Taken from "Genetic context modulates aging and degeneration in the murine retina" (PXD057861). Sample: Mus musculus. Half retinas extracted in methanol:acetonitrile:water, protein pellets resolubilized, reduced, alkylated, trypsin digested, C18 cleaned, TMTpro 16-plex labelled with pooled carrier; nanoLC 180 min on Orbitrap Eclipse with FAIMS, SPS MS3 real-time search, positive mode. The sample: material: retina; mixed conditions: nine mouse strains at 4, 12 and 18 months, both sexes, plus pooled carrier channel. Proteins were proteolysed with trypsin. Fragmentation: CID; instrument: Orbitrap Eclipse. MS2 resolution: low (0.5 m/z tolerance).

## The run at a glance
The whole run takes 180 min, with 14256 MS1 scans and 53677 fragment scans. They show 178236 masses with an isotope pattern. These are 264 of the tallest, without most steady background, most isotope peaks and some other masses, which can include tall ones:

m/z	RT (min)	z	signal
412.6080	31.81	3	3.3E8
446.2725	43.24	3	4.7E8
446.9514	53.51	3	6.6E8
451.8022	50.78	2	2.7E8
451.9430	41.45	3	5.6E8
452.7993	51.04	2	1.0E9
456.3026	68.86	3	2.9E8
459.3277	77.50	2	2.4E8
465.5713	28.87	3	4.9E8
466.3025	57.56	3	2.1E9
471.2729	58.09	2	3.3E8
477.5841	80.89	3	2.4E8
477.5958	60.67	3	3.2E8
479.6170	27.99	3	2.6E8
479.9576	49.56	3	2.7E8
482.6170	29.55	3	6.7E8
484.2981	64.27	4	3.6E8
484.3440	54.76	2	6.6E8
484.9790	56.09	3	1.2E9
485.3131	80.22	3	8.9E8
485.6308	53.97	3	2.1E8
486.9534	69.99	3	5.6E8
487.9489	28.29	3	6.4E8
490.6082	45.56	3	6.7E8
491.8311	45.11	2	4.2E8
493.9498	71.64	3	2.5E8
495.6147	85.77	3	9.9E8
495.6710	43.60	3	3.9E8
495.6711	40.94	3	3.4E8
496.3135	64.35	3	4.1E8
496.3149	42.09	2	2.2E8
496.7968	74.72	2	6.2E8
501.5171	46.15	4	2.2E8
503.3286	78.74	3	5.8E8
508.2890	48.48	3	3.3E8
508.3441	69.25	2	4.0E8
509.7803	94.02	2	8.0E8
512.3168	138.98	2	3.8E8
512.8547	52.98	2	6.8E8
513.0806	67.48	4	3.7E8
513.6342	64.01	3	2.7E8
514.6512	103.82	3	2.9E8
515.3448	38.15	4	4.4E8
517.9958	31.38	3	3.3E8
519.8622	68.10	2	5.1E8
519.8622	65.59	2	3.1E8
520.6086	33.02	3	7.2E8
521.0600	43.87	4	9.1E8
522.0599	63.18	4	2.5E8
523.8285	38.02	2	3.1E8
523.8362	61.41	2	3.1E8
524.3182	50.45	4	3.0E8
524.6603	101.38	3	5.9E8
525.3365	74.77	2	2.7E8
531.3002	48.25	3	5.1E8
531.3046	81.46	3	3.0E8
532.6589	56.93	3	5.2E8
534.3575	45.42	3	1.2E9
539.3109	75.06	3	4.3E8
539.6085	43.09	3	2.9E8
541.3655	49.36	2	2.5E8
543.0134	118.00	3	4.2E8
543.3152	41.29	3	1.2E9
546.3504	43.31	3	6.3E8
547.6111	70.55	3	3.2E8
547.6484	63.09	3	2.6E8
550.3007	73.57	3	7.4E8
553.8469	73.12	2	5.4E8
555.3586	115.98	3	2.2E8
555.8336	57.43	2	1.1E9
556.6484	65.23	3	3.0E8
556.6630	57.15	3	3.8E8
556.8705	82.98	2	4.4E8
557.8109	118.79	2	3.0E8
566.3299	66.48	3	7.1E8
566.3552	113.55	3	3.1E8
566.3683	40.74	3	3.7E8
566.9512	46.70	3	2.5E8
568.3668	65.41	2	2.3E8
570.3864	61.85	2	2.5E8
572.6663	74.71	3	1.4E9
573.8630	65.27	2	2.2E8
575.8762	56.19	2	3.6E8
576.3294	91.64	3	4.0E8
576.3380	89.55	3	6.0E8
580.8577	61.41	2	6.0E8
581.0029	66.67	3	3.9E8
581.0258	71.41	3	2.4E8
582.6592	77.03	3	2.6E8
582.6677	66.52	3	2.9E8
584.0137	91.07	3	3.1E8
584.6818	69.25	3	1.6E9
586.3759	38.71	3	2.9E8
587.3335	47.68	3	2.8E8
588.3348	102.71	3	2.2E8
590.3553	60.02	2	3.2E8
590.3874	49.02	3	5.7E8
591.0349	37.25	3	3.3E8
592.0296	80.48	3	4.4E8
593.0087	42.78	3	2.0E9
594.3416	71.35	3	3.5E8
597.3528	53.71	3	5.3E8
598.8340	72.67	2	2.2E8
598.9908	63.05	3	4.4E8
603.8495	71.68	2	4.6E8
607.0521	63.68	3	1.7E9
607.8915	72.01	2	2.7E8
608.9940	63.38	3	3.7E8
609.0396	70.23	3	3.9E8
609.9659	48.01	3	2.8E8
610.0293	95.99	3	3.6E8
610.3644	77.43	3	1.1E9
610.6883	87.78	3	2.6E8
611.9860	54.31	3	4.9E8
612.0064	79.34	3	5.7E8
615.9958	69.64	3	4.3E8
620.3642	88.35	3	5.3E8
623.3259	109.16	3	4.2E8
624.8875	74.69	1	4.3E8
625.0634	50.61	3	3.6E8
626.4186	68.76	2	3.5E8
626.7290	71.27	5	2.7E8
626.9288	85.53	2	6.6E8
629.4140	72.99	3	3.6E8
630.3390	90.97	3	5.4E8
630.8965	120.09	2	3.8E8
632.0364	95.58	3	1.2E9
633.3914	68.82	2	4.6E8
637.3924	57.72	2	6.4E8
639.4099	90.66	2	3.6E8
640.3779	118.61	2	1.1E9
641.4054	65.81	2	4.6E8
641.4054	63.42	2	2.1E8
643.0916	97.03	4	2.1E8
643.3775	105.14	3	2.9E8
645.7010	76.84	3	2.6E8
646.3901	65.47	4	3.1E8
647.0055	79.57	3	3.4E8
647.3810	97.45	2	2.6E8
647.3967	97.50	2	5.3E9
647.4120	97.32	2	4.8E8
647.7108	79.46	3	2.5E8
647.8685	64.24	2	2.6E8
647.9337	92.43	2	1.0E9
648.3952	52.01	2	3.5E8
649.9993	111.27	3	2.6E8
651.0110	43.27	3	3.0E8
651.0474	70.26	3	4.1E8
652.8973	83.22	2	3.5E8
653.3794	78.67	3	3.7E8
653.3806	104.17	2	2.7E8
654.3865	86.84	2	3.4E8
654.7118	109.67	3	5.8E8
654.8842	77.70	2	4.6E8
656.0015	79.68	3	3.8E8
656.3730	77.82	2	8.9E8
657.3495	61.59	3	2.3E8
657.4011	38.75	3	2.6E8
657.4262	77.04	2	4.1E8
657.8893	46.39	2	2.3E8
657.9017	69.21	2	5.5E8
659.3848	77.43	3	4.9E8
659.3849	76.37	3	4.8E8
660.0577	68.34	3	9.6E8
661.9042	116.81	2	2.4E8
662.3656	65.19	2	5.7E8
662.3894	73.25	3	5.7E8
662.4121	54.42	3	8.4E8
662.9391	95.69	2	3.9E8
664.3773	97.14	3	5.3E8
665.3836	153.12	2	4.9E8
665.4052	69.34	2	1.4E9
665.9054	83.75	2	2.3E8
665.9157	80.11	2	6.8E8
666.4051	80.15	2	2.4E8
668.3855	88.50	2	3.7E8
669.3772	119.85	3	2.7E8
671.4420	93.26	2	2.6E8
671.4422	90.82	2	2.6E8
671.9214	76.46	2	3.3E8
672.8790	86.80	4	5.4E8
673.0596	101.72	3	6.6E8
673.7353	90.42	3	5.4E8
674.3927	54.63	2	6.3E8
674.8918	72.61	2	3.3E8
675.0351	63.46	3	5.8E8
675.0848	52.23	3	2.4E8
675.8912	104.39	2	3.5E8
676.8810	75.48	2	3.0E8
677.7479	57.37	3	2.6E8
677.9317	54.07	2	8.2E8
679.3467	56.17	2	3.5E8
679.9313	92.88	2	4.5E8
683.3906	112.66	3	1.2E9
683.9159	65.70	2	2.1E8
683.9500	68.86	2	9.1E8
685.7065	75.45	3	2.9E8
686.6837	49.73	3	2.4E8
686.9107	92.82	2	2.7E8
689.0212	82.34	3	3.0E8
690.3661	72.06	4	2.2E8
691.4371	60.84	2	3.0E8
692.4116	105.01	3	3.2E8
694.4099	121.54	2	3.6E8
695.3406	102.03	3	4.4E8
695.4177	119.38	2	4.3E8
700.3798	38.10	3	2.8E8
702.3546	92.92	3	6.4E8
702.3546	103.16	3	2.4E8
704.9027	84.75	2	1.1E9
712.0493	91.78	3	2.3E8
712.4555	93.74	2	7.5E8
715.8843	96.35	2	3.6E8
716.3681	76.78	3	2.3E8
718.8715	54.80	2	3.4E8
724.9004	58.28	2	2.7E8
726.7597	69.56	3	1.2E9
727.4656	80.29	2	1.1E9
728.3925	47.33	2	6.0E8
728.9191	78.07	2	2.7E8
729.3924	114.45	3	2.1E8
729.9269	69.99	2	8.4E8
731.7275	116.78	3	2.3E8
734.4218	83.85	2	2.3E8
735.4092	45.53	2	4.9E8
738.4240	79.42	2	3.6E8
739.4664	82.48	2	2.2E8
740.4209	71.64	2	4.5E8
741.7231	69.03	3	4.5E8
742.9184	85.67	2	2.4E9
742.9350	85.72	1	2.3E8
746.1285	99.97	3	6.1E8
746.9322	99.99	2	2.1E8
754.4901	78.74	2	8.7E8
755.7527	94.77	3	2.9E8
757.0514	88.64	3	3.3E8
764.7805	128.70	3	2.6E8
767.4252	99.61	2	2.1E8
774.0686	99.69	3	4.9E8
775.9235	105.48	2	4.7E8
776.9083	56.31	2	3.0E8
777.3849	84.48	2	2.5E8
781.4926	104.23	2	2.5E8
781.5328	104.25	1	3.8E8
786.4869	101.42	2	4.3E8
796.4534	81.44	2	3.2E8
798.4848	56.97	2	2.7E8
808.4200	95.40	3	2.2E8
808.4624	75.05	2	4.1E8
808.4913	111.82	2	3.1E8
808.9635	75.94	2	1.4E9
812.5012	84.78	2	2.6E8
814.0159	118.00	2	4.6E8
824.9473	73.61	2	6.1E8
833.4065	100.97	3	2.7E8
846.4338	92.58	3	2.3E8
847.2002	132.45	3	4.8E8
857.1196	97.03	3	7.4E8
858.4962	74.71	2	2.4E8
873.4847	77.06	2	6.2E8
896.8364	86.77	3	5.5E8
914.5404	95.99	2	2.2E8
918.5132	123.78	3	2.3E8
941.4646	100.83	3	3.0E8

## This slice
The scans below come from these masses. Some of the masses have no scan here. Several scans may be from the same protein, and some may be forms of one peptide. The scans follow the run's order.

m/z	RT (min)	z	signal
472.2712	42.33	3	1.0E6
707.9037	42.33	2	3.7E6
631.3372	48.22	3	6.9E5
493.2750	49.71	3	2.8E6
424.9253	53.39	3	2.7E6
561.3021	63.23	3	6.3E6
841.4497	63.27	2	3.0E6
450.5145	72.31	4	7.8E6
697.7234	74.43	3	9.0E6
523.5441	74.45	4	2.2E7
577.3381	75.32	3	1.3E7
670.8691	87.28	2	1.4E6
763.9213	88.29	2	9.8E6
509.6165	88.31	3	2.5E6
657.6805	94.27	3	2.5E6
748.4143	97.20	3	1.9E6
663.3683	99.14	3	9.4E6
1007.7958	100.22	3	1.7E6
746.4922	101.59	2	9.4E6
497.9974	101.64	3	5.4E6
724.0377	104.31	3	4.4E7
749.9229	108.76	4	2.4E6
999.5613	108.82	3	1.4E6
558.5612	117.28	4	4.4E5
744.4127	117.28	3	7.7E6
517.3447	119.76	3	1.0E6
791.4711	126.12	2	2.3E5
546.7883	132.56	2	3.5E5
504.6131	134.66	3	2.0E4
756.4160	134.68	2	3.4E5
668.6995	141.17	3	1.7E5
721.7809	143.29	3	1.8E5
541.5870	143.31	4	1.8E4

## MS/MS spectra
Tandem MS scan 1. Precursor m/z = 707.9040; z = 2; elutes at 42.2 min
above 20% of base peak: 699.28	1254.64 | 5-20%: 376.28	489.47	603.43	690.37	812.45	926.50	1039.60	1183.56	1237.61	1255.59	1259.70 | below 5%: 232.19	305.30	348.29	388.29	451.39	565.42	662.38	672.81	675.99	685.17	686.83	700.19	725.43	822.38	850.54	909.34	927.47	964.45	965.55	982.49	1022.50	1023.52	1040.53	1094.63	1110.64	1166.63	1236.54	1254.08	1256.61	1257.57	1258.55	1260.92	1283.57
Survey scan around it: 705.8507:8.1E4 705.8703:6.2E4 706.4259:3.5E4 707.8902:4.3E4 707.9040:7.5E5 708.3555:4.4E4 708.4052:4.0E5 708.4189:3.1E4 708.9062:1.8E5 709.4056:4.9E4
Fragment annotation: a1 (348.29) | b1 (376.28) | y1 (451.39) | b2 (489.47) | y2 (565.42) | b3 (603.43) | a4 (662.38) | b4 (690.37) | precursor-H2O²⁺ (699.28) | y3 (725.43) | y4 (812.45) | b5 (850.54) | y5 (926.50) | y5 isotope (927.47) | b6 (964.45) | b6 isotope (965.55) | y6 (1039.60) | y6 isotope (1040.53)
Ranking:
#1 [TMTpro]-ALNSC[Carbamidomethyl]NK[TMTpro], very high

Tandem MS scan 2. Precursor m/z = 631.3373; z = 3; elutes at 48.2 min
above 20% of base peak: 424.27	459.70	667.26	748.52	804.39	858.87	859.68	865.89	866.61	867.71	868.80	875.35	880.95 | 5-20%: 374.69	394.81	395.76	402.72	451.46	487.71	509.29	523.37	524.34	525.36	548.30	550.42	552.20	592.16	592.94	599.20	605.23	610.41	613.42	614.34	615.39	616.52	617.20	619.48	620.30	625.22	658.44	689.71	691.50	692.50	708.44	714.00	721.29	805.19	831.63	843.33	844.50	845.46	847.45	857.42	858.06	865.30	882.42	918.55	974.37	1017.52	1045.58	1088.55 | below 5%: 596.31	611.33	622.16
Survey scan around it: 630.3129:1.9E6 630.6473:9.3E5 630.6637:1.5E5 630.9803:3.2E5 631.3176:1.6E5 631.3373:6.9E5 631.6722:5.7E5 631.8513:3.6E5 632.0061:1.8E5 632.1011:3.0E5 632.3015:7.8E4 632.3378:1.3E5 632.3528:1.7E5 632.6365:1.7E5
Fragment annotation: y7²⁺ (402.72) | y9²⁺ (487.71) | y4 or b8²⁺ (509.29) | y10²⁺ (523.37) | y5 (610.41) | y5 isotope (611.33) | b10²⁺ (613.42) | y6 (667.26) | b4 (691.50) | b5 (748.52) | y7 (804.39) | b6 (847.45) | y8 (875.35) | b7 (918.55) | y9 (974.37) | b8 (1017.52) | y10 (1045.58) | b9 (1088.55)
Ranking:
#1 [TMTpro]-SVEAGVAVAHGTYGNR, very high

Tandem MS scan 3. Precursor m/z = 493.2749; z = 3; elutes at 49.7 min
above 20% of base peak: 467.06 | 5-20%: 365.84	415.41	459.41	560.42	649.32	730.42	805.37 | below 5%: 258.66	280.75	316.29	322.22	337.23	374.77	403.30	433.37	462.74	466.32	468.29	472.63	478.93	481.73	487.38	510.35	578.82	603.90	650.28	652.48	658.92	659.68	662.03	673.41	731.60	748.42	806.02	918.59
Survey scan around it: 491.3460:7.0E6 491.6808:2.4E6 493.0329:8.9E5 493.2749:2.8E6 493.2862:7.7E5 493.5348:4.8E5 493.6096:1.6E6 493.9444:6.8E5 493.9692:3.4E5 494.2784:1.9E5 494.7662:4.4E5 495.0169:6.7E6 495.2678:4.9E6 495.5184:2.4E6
Fragment annotation: y4²⁺ (280.75) | y2 (322.22) | y6²⁺ (365.84) | b5²⁺ (403.30) | y7²⁺ (415.41) | b1 (433.37) | y3 (459.41) | y4 (560.42) | b3 (649.32) | b3 isotope (650.28) | y5 (673.41) | y6 (730.42) | y6 isotope (731.60) | b4 (748.42) | b5 (805.37) | b6 (918.59)
Ranking:
#1 [TMTpro]-QTDVGITHFR, very high

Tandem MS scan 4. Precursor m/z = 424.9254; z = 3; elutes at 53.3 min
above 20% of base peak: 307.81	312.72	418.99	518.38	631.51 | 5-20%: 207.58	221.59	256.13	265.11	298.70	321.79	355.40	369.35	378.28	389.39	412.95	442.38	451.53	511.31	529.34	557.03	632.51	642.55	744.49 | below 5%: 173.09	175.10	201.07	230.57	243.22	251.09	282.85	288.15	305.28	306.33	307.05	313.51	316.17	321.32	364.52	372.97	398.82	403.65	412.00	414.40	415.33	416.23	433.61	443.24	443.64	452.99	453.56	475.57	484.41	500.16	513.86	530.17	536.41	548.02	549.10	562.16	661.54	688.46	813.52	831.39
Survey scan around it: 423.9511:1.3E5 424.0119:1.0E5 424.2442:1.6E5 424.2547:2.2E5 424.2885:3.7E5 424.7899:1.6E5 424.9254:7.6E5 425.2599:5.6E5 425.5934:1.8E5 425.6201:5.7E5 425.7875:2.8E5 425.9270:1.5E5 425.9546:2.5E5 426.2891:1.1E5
Fragment annotation: b2²⁺ (265.11) | b3²⁺ (321.79) | b4-H2O²⁺ (369.35) | y6²⁺ (372.97) | b4²⁺ (378.28) | y3 (389.39) | a1 (414.40) | precursor-H2O³⁺ (418.99) | b1 (442.38) | b1 isotope (443.24) | b2-H2O (511.31) | y4 (518.38) | b2 (529.34) | b2 isotope (530.17) | y5 (631.51) | y5 isotope (632.51) | b3 (642.55) | y6 (744.49)
Ranking:
#1 [TMTpro]-HSIIETLR, very high

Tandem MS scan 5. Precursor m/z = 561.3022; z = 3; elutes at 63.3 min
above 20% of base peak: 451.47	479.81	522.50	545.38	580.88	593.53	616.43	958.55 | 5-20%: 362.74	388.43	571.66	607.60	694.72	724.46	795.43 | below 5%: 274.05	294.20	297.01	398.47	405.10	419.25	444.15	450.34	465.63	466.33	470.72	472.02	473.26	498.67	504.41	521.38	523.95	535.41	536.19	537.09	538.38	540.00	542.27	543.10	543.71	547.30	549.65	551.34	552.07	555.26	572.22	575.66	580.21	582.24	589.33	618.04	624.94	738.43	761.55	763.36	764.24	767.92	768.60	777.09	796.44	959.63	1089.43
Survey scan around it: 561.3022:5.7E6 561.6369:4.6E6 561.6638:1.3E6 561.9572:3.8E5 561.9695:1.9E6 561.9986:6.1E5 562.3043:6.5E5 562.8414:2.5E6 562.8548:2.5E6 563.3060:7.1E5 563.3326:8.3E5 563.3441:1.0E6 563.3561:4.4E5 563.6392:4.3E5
Fragment annotation: y4²⁺ (362.74) | y1 (451.47) | b6²⁺ (479.81) | y2-H2O (504.41) | y2 (522.50) | b7²⁺ (545.38) | b8²⁺ (580.88) | y3 (593.53) | b9²⁺ (616.43) | y4 (724.46) | b4 (738.43) | b5 (795.43) | b5 isotope (796.44) | b6 (958.55) | b6 isotope (959.63)
Ranking:
#1 [TMTpro]-NSTMGYMAAK[TMTpro], very high

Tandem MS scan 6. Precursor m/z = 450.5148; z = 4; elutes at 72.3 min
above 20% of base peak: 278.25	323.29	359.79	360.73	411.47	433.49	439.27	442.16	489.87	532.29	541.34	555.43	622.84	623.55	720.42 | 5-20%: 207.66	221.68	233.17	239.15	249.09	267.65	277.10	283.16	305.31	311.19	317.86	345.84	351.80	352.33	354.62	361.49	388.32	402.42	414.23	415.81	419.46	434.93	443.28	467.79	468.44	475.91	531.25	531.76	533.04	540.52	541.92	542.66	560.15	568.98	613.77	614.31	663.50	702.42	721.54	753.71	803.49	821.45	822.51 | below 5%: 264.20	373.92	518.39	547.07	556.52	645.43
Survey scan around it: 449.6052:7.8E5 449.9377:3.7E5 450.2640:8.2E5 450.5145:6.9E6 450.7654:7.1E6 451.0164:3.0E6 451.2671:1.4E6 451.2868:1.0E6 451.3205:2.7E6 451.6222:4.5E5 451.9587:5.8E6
Fragment annotation: b1²⁺ (221.68) | y2²⁺ (267.65) | b2²⁺ (278.25) | b3²⁺ (359.79) | y5²⁺ (411.47) | a1 (414.23) | b4²⁺ (433.49) | b1 (442.16) | b1 isotope (443.28) | y6²⁺ (467.79) | b5²⁺ (489.87) | b6²⁺ (540.52) | y7²⁺ (541.34) | b2 (555.43) | b2 isotope (556.52) | b7²⁺ (568.98) | y8²⁺ (622.84) | y3-H2O (645.43) | y3 (663.50) | y4-H2O (702.42) | y4 (720.42) | y4 isotope (721.54) | y5-H2O (803.49) | y5 (821.45) | y5 isotope (822.51)
Ranking:
#1 [TMTpro]-HIYFITGET[Dehydrated]K[TMTpro], moderate
#2 [TMTpro]-HIYFITGE[Dehydrated]TK[TMTpro], very low
Positional isomers that this scan does not fully resolve.

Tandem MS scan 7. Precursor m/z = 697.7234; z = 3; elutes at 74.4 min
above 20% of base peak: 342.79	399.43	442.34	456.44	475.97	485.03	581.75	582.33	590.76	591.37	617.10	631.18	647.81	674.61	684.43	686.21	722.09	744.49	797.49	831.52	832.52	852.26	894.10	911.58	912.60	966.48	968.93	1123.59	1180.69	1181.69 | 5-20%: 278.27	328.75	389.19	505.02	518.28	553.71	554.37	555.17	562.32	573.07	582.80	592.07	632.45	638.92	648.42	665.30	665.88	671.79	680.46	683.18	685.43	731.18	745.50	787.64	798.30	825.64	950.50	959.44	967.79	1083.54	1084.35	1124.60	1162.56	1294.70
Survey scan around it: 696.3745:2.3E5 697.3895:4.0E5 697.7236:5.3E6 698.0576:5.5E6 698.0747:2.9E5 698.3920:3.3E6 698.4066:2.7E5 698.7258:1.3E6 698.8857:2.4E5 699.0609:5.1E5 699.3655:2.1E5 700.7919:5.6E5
Compared with scan 4, the neutral mass is about 818.39 Da heavier. Recurring here: that scan's b1, y3, y4 and y6. Shifted by that mass, divided by the ion's charge: scan 4's b2²⁺ to 674.61 (b9²⁺ here), b3²⁺ to 731.18 (b10²⁺ here), b4²⁺ to 787.64 (b11²⁺ here).
Fragment annotation: b2²⁺ (278.27) | b3²⁺ (342.79) | y3 (389.19) | b4²⁺ (399.43) | b1 (442.34) | b5²⁺ (456.44) | y8-H2O²⁺ (475.97) | y8²⁺ (485.03) | b6²⁺ (505.02) | y4 (518.28) | b7²⁺ (562.32) | y10²⁺ (590.76) | b8²⁺ (631.18) | y11-H2O²⁺ (638.92) | y11²⁺ (647.81) | b9²⁺ (674.61) | b3 (684.43) | b3 isotope (685.43) | b10-H2O²⁺ (722.09) | b10²⁺ (731.18) | y6 (744.49) | y6 isotope (745.50) | b11²⁺ (787.64) | b4 (797.49) | b4 isotope (798.30) | y14²⁺ (825.64) | y7 (831.52) | y7 isotope (832.52) | b12²⁺ (852.26) | b5 (911.58) | b5 isotope (912.60) | b14²⁺ (959.44) | y9 (1083.54) | b7 (1123.59) | b7 isotope (1124.60) | y10-H2O (1162.56) | y10 (1180.69) | y10 isotope (1181.69) | y11 (1294.70)
Ranking:
#1 [TMTpro]-HLEINPDHSIIETLR, very high

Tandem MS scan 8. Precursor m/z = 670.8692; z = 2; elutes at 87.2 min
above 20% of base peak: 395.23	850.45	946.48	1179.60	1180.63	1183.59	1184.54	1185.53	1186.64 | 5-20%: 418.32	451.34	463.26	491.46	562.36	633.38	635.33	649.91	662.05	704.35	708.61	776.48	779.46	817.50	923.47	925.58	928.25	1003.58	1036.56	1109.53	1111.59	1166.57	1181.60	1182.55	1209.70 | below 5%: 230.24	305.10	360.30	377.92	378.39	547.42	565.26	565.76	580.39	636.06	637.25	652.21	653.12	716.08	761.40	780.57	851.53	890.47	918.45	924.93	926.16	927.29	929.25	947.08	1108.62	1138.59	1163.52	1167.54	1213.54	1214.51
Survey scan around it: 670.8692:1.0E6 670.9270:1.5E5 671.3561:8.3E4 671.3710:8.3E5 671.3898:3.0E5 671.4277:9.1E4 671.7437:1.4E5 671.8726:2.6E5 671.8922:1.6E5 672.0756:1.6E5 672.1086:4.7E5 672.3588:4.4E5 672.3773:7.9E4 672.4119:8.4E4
Fragment annotation: y3 (395.23) | a1 (463.26) | b1 (491.46) | b2 (562.36) | b3 (633.38) | y5 (637.25) | precursor-H2O²⁺ (662.05) | b4 (704.35) | y7-H2O (761.40) | y7 (779.46) | y7 isotope (780.57) | b5 (817.50) | y8 (850.45) | y8 isotope (851.53) | b6 (946.48) | b7 (1003.58) | b8 (1166.57) | b8 isotope (1167.54)
Ranking:
#1 [TMTpro]-WAAALEGYR, very high

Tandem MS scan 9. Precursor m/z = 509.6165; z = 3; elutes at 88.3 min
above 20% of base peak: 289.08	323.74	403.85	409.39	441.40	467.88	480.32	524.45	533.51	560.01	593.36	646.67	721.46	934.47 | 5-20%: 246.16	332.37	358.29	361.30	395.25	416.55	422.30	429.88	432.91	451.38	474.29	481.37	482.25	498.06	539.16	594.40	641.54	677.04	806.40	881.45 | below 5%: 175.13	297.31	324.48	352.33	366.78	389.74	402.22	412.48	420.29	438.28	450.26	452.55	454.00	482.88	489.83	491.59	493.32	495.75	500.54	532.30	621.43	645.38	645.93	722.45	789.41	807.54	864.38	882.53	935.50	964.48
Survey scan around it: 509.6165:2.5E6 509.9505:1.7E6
Fragment annotation: y1 (175.13) | y2 (246.16) | y5²⁺ (297.31) | b3²⁺ (323.74) | y6²⁺ (361.30) | b4²⁺ (403.85) | y3 (409.39) | b1 (420.29) | y7²⁺ (441.40) | b5²⁺ (467.88) | y4 (480.32) | y4 isotope (481.37) | y8²⁺ (498.06) | b6²⁺ (524.45) | b2 (533.51) | b7²⁺ (560.01) | y5 (593.36) | y5 isotope (594.40) | b8²⁺ (641.54) | b3 (646.67) | b9²⁺ (677.04) | y6 (721.46) | y6 isotope (722.45) | b4 (806.40) | b4 isotope (807.54) | y7 (881.45) | y7 isotope (882.53) | b5 (934.47) | b5 isotope (935.50)
Ranking:
#1 [TMTpro]-DIIC[Carbamidomethyl]QIAYAR, very high

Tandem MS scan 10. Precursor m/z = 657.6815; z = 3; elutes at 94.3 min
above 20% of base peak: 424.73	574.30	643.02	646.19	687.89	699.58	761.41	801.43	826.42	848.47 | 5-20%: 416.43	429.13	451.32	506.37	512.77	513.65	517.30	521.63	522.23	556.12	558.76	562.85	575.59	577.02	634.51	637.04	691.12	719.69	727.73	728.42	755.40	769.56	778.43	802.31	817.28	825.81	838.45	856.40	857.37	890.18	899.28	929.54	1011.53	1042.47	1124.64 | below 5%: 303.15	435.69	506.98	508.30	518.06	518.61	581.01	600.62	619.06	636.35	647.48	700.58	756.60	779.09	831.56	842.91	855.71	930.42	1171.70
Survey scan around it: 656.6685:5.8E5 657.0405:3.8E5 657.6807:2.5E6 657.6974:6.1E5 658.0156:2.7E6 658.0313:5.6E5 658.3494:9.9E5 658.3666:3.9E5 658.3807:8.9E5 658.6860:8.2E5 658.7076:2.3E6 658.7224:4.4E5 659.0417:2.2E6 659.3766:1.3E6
Fragment annotation: y2 (303.15) | y4 (517.30) | y5 (574.30) | b8²⁺ (643.02) | b9²⁺ (699.58) | b10²⁺ (727.73) | b4 (755.40) | b4 isotope (756.60) | b11-H2O²⁺ (769.56) | b11²⁺ (778.43) | y7 (801.43) | y7 isotope (802.31) | b5-H2O (838.45) | b5 (856.40) | b5 isotope (857.37) | b13²⁺ (899.28) | y8 (929.54) | y8 isotope (930.42) | b6 (1042.47)
Ranking:
#1 [TMTpro]-FSSETWQNLGTLQR, very high

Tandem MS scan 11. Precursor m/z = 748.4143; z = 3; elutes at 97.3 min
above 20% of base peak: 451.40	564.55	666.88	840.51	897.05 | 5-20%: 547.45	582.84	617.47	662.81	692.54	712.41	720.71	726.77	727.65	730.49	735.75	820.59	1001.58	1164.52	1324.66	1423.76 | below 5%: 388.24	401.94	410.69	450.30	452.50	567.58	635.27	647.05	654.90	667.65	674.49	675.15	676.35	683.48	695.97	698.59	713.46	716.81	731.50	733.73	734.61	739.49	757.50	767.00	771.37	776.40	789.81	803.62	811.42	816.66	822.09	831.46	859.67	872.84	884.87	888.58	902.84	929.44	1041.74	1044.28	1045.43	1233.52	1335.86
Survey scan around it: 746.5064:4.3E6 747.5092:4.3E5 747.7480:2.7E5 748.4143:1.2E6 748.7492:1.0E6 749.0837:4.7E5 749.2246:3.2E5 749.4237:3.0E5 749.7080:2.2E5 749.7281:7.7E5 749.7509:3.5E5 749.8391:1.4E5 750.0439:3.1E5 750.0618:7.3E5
Fragment annotation: y1 (451.40) | y1 isotope (452.50) | y2 (564.55) | b7²⁺ (582.84) | b8²⁺ (662.81) | y3-H2O (674.49) | y3 (692.54) | b9²⁺ (712.41) | b4-H2O (739.49) | b4 (757.50) | b10²⁺ (776.40) | y4 (820.59) | b11²⁺ (840.51) | b12²⁺ (897.05) | b6 (1001.58) | b8 (1324.66) | b9 (1423.76)
Ranking:
#1 [TMTpro]-IEPIDEYC[Carbamidomethyl]VQQLK[TMTpro], very high

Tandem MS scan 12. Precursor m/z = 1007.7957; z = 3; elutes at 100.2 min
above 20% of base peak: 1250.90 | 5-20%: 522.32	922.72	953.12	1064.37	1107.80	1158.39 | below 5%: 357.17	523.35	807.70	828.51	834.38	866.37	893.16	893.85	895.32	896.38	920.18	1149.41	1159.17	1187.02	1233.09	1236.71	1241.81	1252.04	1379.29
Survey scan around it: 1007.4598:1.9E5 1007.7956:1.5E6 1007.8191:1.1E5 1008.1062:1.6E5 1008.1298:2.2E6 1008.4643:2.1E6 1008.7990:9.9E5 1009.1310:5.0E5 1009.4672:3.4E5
Fragment annotation: y4 (522.32) | y4 isotope (523.35) | y14²⁺ (807.70) | y16²⁺ (893.85) | y8 (895.32) | y8 isotope (896.38) | b24³⁺ (953.12) | b17²⁺ (1064.37) | b18²⁺ (1107.80) | b19²⁺ (1158.39) | b9 (1236.71) | b21-H2O²⁺ (1241.81) | b21²⁺ (1250.90) | b23²⁺ (1379.29)
Ranking:
#1 [TMTpro]-TQLGDC[Carbamidomethyl]SGIGDPTHYGYSTGQPC[Carbamidomethyl]VF, high

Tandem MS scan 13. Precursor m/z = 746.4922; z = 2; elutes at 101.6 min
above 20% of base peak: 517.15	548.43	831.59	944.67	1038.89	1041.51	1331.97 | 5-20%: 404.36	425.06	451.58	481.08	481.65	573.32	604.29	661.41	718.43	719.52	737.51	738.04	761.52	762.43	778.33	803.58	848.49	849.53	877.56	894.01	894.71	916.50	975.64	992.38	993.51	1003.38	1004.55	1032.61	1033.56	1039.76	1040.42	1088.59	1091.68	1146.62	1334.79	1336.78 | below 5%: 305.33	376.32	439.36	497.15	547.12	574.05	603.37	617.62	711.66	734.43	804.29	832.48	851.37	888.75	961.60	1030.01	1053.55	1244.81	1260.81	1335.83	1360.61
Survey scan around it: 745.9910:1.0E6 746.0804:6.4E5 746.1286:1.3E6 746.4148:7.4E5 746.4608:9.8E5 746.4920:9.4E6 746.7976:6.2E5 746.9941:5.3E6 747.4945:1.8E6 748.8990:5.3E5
Fragment annotation: a1 (376.32) | b1 (404.36) | y1 (451.58) | y2 (548.43) | a3 (603.37) | y3 (661.41) | b4 (718.43) | precursor-H2O²⁺ (737.51) | a5 (803.58) | b5 (831.59) | b5 isotope (832.48) | b6 (944.67) | b7 (1041.51) | y7 (1088.59)
Ranking:
#1 [TMTpro]-VNISLLPK[TMTpro], high
#2 [TMTpro]-VINSLLPK[TMTpro], very low
These differ by one swap of neighbours.

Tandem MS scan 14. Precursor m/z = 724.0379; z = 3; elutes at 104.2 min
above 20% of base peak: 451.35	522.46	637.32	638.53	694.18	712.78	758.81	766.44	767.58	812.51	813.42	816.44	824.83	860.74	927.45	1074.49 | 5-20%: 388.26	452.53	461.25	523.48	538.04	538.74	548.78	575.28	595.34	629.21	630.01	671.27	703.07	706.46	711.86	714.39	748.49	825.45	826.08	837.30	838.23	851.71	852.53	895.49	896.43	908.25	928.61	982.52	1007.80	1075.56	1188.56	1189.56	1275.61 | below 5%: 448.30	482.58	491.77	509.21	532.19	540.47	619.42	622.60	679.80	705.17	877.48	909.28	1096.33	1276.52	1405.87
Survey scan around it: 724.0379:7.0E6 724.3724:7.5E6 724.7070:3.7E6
Fragment annotation: y5²⁺ (448.30) | y1 (451.35) | y1 isotope (452.53) | y6²⁺ (491.77) | b2 (509.21) | y2 (522.46) | y2 isotope (523.48) | b7²⁺ (538.04) | y7²⁺ (548.78) | y3-H2O (619.42) | y8²⁺ (622.60) | y3 (637.32) | b9²⁺ (638.53) | y9²⁺ (679.80) | b10²⁺ (703.07) | y4-H2O (748.49) | b11-H2O²⁺ or b11-NH3²⁺ (758.81) | y4 (766.44) | b11²⁺ (767.58) | b5 (812.51) | b5 isotope (813.42) | b12²⁺ (824.83) | b13²⁺ (860.74) | y5-H2O (877.48) | y5 (895.49) | y5 isotope (896.43) | b6 (927.45) | b6 isotope (928.61) | y6 (982.52) | b7 (1074.49) | b7 isotope (1075.56) | b8 (1188.56) | b9 (1275.61) | b9 isotope (1276.52)
Ranking:
#1 [TMTpro]-GFGFVDFNSEEDAK[TMTpro], very high

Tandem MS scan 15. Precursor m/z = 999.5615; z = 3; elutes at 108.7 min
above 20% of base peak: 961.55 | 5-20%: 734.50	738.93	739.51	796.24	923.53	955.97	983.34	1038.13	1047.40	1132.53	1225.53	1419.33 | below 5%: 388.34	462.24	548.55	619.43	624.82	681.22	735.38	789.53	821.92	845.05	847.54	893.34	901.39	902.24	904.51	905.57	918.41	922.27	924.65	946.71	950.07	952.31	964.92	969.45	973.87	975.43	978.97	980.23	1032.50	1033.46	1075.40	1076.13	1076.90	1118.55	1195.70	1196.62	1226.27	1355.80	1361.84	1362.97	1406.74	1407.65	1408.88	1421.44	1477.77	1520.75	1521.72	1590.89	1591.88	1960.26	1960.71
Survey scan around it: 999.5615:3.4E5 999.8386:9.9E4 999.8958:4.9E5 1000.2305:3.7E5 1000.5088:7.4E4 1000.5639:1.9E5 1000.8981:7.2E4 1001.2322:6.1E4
Fragment annotation: y2 (548.55) | y3 (734.50) | y3 isotope (735.38) | b7²⁺ (738.93) | b8²⁺ (796.24) | b10²⁺ (901.39) | y5 (904.51) | b2 (923.53) | b2 isotope (924.65) | b16³⁺ (961.55) | y14-H2O²⁺ (980.23) | b11²⁺ (983.34) | b12²⁺ (1047.40) | b14²⁺ (1132.53) | b15²⁺ (1225.53) | b6 (1361.84) | b6 isotope (1362.97) | y9 (1406.74) | y9 isotope (1407.65) | y10 (1520.75) | b8 (1590.89)
Ranking:
#1 [TMTpro]-WK[TMTpro]PPMIDNPNYQGIWK[TMTpro]P, very high

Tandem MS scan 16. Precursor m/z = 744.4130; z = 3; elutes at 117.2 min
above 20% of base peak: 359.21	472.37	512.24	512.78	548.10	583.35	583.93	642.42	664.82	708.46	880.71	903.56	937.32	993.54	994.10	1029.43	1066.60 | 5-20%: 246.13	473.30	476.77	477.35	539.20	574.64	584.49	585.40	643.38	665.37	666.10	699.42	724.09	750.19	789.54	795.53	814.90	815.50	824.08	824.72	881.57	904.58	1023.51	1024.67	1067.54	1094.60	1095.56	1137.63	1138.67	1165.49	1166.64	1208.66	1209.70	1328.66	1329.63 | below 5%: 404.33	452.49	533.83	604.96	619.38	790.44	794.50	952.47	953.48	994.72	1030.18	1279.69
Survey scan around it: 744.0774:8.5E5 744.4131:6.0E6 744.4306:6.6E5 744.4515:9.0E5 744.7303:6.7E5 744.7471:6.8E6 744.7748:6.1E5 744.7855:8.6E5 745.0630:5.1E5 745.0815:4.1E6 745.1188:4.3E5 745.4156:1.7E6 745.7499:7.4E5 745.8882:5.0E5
Fragment annotation: y2 (246.13) | y3 (359.21) | b1 (404.33) | y8²⁺ (452.49) | y4 (472.37) | y4 isotope (473.30) | b6²⁺ (476.77) | y9²⁺ (533.83) | b9²⁺ (583.35) | y5 (585.40) | y11²⁺ (604.96) | y6 (642.42) | y6 isotope (643.38) | b10²⁺ (664.82) | b5 (789.54) | b5 isotope (790.44) | b12²⁺ (795.53) | b13-H2O²⁺ (814.90) | b13²⁺ (824.08) | b14²⁺ (880.71) | y8 (903.56) | y8 isotope (904.58) | b15²⁺ (937.32) | b6 (952.47) | b16²⁺ (993.54) | b7 (1023.51) | b7 isotope (1024.67) | b17²⁺ (1029.43) | y9 (1066.60) | y9 isotope (1067.54) | b8 (1094.60) | b8 isotope (1095.56) | y10 (1137.63) | y10 isotope (1138.67) | y11 (1208.66) | y11 isotope (1209.70) | y12 (1279.69) | b10 (1328.66)
Ranking:
#1 [TMTpro]-VGLTNYAAAYC[Carbamidomethyl]TGLLLAR, very high

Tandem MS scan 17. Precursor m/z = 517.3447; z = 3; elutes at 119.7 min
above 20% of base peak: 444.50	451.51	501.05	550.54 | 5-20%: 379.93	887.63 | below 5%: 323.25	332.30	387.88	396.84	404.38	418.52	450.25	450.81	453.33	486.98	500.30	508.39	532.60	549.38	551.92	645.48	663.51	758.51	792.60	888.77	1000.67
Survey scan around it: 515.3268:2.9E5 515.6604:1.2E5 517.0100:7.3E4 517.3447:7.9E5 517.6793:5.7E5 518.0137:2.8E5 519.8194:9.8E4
Fragment annotation: y3²⁺ (332.30) | b4²⁺ (379.93) | y4²⁺ (396.84) | b5²⁺ or y5-H2O²⁺ (444.50) | y1 (451.51) | b6²⁺ (501.05) | y2 or b7²⁺ (550.54) | b3 (645.48) | y3 (663.51) | b4 (758.51) | y4 (792.60) | b5 (887.63) | b5 isotope (888.77)
Ranking:
#1 [TMTpro]-LNILEIVK[TMTpro], very high

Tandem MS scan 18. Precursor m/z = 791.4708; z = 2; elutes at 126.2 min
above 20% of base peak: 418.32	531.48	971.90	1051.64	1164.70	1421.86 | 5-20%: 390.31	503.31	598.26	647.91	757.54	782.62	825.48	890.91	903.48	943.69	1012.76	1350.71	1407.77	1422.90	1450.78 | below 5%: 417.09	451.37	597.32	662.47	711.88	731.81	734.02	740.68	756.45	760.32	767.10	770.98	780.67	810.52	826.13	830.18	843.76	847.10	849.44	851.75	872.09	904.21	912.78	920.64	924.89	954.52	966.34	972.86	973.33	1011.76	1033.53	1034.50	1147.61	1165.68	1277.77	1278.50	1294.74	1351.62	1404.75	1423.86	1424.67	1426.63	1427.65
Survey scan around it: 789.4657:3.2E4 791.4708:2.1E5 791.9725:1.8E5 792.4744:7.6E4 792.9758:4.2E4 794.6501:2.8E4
Fragment annotation: a1 (390.31) | b1 (418.32) | b2 (531.48) | y5 (662.47) | b4 (757.54) | precursor-H2O²⁺ (782.62) | y6 (825.48) | b5 (920.64) | y7 (954.52) | y8 (1051.64) | y9 (1164.70) | y9 isotope (1165.68) | b8-NH3 (1277.77) | b8 (1294.74) | b9 (1407.77)
Ranking:
#1 [TMTpro]-LIPEYLNFIR, very high

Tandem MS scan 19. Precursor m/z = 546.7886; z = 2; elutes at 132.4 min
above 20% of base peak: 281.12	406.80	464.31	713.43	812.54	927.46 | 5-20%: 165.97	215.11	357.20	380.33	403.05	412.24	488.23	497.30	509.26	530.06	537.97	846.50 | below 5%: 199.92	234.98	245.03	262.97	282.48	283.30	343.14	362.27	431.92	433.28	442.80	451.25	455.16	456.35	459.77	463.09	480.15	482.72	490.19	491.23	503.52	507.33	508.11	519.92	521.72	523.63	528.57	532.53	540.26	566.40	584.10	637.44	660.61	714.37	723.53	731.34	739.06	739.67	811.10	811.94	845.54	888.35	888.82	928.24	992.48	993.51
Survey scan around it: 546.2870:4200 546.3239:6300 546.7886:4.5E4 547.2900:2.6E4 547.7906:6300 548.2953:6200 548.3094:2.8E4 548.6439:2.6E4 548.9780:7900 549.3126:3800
Fragment annotation: y1 (165.97) | y2 (281.12) | y3 (380.33) | precursor-H2O²⁺ (537.97) | b4 (713.43) | b4 isotope (714.37) | y6 (731.34) | b5 (812.54) | b6 (927.46)
Ranking:
#1 [TMTpro]-GFGFVDF, very high

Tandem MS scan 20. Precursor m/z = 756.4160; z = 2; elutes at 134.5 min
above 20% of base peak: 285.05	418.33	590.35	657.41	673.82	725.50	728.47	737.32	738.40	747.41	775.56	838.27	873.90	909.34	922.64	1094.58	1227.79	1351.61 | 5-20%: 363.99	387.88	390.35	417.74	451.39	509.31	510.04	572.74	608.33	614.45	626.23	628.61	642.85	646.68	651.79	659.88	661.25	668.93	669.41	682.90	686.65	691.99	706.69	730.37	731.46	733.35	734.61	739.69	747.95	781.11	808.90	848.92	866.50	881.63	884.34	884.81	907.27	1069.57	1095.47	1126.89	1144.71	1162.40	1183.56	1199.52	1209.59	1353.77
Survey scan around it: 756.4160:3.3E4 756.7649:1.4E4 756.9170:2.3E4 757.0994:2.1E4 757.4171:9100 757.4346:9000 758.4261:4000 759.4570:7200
Fragment annotation: y2 (285.05) | a1 (390.35) | b1 (418.33) | y5 (590.35) | b3 (628.61) | b9²⁺ (682.90) | y6 (737.32) | precursor-H2O²⁺ (747.41) | b4 (775.56) | y7-H2O (866.50) | y7 (884.34) | b5 (922.64) | b6 (1069.57) | y9 (1094.58) | y9 isotope (1095.47) | b7 (1126.89) | b8 (1227.79)
Ranking:
#1 [TMTpro]-LPIFFFGTHE, very high

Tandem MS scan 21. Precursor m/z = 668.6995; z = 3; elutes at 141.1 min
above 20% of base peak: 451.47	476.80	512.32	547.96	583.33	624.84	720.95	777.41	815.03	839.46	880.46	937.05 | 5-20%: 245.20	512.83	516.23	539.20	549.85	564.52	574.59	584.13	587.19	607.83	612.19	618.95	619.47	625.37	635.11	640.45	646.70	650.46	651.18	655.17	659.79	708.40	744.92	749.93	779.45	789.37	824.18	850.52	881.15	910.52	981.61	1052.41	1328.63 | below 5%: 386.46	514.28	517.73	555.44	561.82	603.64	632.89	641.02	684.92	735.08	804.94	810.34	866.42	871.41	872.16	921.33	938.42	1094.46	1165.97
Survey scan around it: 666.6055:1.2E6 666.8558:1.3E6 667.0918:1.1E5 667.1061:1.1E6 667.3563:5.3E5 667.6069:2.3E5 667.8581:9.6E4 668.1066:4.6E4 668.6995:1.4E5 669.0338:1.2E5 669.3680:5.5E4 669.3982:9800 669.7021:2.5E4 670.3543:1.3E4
Relative to scan 16, the neutral mass is about 227.14 Da lighter. Recurring here: scan 16's b5, b6²⁺, b8, b9²⁺, b10, b13²⁺, b14²⁺ and b15²⁺. Moved by the same mass: scan 16's y4 to 245.20 (y2 here), y9 to 839.46 (y7 here), y10 to 910.52 (y8 here), y11 to 981.61 (y9 here), y12 to 1052.41 (y10 here).
Fragment annotation: y2 (245.20) | b6²⁺ (476.80) | b7²⁺ (512.32) | y5 (516.23) | b8²⁺ (547.96) | b9²⁺ (583.33) | b11²⁺ (744.92) | b5 (789.37) | b13-H2O²⁺ (815.03) | b13²⁺ (824.18) | y7 (839.46) | b14²⁺ (880.46) | y8 (910.52) | b15²⁺ (937.05) | y9 (981.61) | y10 (1052.41) | b8 (1094.46) | b10 (1328.63)
Ranking:
#1 [TMTpro]-VGLTNYAAAYC[Carbamidomethyl]TGLLL, high

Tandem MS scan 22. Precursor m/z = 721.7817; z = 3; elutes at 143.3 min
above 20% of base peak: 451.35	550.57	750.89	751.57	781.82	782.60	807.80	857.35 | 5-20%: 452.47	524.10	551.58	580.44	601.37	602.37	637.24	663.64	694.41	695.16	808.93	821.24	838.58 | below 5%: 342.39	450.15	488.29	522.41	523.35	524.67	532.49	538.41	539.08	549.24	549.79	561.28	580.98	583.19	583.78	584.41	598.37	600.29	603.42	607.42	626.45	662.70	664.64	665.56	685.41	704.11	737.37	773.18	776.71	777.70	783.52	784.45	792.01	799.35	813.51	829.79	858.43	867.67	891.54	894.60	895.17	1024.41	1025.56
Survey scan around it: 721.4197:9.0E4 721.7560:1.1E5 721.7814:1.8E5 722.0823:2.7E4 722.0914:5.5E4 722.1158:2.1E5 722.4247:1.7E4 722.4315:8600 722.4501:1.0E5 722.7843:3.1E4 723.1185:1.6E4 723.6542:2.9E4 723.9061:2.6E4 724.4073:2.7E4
Fragment annotation: y1 (451.35) | y1 isotope (452.47) | b7²⁺ (524.10) | y2-H2O (532.49) | y2 (550.57) | y2 isotope (551.58) | b8²⁺ (580.44) | b9²⁺ (637.24) | y3 (663.64) | y3 isotope (664.64) | b10²⁺ (694.41) | b11²⁺ (750.89) | y4 (776.71) | b12²⁺ (807.80) | b13²⁺ (857.35)
Ranking:
#1 [TMTpro]-AVVNTQELLDLLVK[TMTpro], high

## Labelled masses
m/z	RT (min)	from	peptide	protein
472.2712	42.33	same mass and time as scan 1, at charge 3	[TMTpro]-ALNSC[Carbamidomethyl]NK[TMTpro]	Ncl
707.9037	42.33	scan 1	[TMTpro]-ALNSC[Carbamidomethyl]NK[TMTpro]	Ncl
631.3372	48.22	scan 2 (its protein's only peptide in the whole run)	[TMTpro]-SVEAGVAVAHGTYGNR	Dtd2 (rests on one peptide)
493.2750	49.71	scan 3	[TMTpro]-QTDVGITHFR	Prpf8
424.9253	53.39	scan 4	[TMTpro]-HSIIETLR	Hsp90aa1
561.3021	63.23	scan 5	[TMTpro]-NSTMGYMAAK[TMTpro]	Hsp90aa1
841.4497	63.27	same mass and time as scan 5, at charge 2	[TMTpro]-NSTMGYMAAK[TMTpro]	Hsp90aa1
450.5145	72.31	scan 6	[TMTpro]-HIYFITGET[Dehydrated]K[TMTpro] (site uncertain)	Hsp90aa1
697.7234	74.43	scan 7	[TMTpro]-HLEINPDHSIIETLR	Hsp90aa1
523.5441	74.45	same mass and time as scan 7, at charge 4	[TMTpro]-HLEINPDHSIIETLR	Hsp90aa1
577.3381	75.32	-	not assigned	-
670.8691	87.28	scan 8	[TMTpro]-WAAALEGYR	Gabpa
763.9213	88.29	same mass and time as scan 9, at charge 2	[TMTpro]-DIIC[Carbamidomethyl]QIAYAR	Rpl5
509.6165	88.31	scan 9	[TMTpro]-DIIC[Carbamidomethyl]QIAYAR	Rpl5
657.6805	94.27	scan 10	[TMTpro]-FSSETWQNLGTLQR	Abhd14b
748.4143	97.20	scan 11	[TMTpro]-IEPIDEYC[Carbamidomethyl]VQQLK[TMTpro]	Hsp90aa1
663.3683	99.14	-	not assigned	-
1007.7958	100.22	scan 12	[TMTpro]-TQLGDC[Carbamidomethyl]SGIGDPTHYGYSTGQPC[Carbamidomethyl]VF	Atp1b2
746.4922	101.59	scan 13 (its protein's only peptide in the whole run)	[TMTpro]-VNISLLPK[TMTpro]	Gnptab (rests on one peptide)
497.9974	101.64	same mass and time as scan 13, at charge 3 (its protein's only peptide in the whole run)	[TMTpro]-VNISLLPK[TMTpro]	Gnptab (rests on one peptide)
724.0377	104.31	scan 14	[TMTpro]-GFGFVDFNSEEDAK[TMTpro]	Ncl
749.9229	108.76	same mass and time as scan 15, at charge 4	[TMTpro]-WK[TMTpro]PPMIDNPNYQGIWK[TMTpro]P	Canx
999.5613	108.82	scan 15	[TMTpro]-WK[TMTpro]PPMIDNPNYQGIWK[TMTpro]P	Canx
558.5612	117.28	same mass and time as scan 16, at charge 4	[TMTpro]-VGLTNYAAAYC[Carbamidomethyl]TGLLLAR	Rpl5
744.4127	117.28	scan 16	[TMTpro]-VGLTNYAAAYC[Carbamidomethyl]TGLLLAR	Rpl5
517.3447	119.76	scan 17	[TMTpro]-LNILEIVK[TMTpro]	Gabpa
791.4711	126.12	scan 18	[TMTpro]-LIPEYLNFIR	Hsp90aa1 (or a close relative)
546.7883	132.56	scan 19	[TMTpro]-GFGFVDF	Ncl (or a close relative)
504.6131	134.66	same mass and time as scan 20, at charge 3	[TMTpro]-LPIFFFGTHE	Psip1
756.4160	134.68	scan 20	[TMTpro]-LPIFFFGTHE	Psip1
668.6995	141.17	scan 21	[TMTpro]-VGLTNYAAAYC[Carbamidomethyl]TGLLL	Rpl5
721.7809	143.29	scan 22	[TMTpro]-AVVNTQELLDLLVK[TMTpro]	Prpf8
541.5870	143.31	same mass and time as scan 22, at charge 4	[TMTpro]-AVVNTQELLDLLVK[TMTpro]	Prpf8

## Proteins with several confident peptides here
- Scans 1, 14 and 19: 3 peptides of Nucleolin (Ncl, P09405). These scans cover residues 540-546 and 608-621 of its 707 residues. 1 of the peptides could also come from a close relative.
- Scans 3 and 22: 2 peptides of Pre-mRNA-processing-splicing factor 8 (Prpf8, Q99PV0). These scans cover residues 1277-1290 and 1345-1354 of its 2335 residues.
- Scans 4, 5, 6, 7, 11 and 18: 6 peptides of Heat shock protein HSP 90-alpha (Hsp90aa1, P07901). These scans cover residues 378-387, 491-500, 523-535, 623-632 and 634-648 of its 733 residues. 1 of the peptides could also come from a close relative.
- Scans 8 and 17: 2 peptides of GA-binding protein alpha chain (Gabpa, Q00422). These scans cover residues 108-115 and 166-174 of its 454 residues.
- Scans 9, 16 and 21: 3 peptides of Large ribosomal subunit protein uL18 (Rpl5, P47962). These scans cover residues 59-68 and 90-107 of its 297 residues.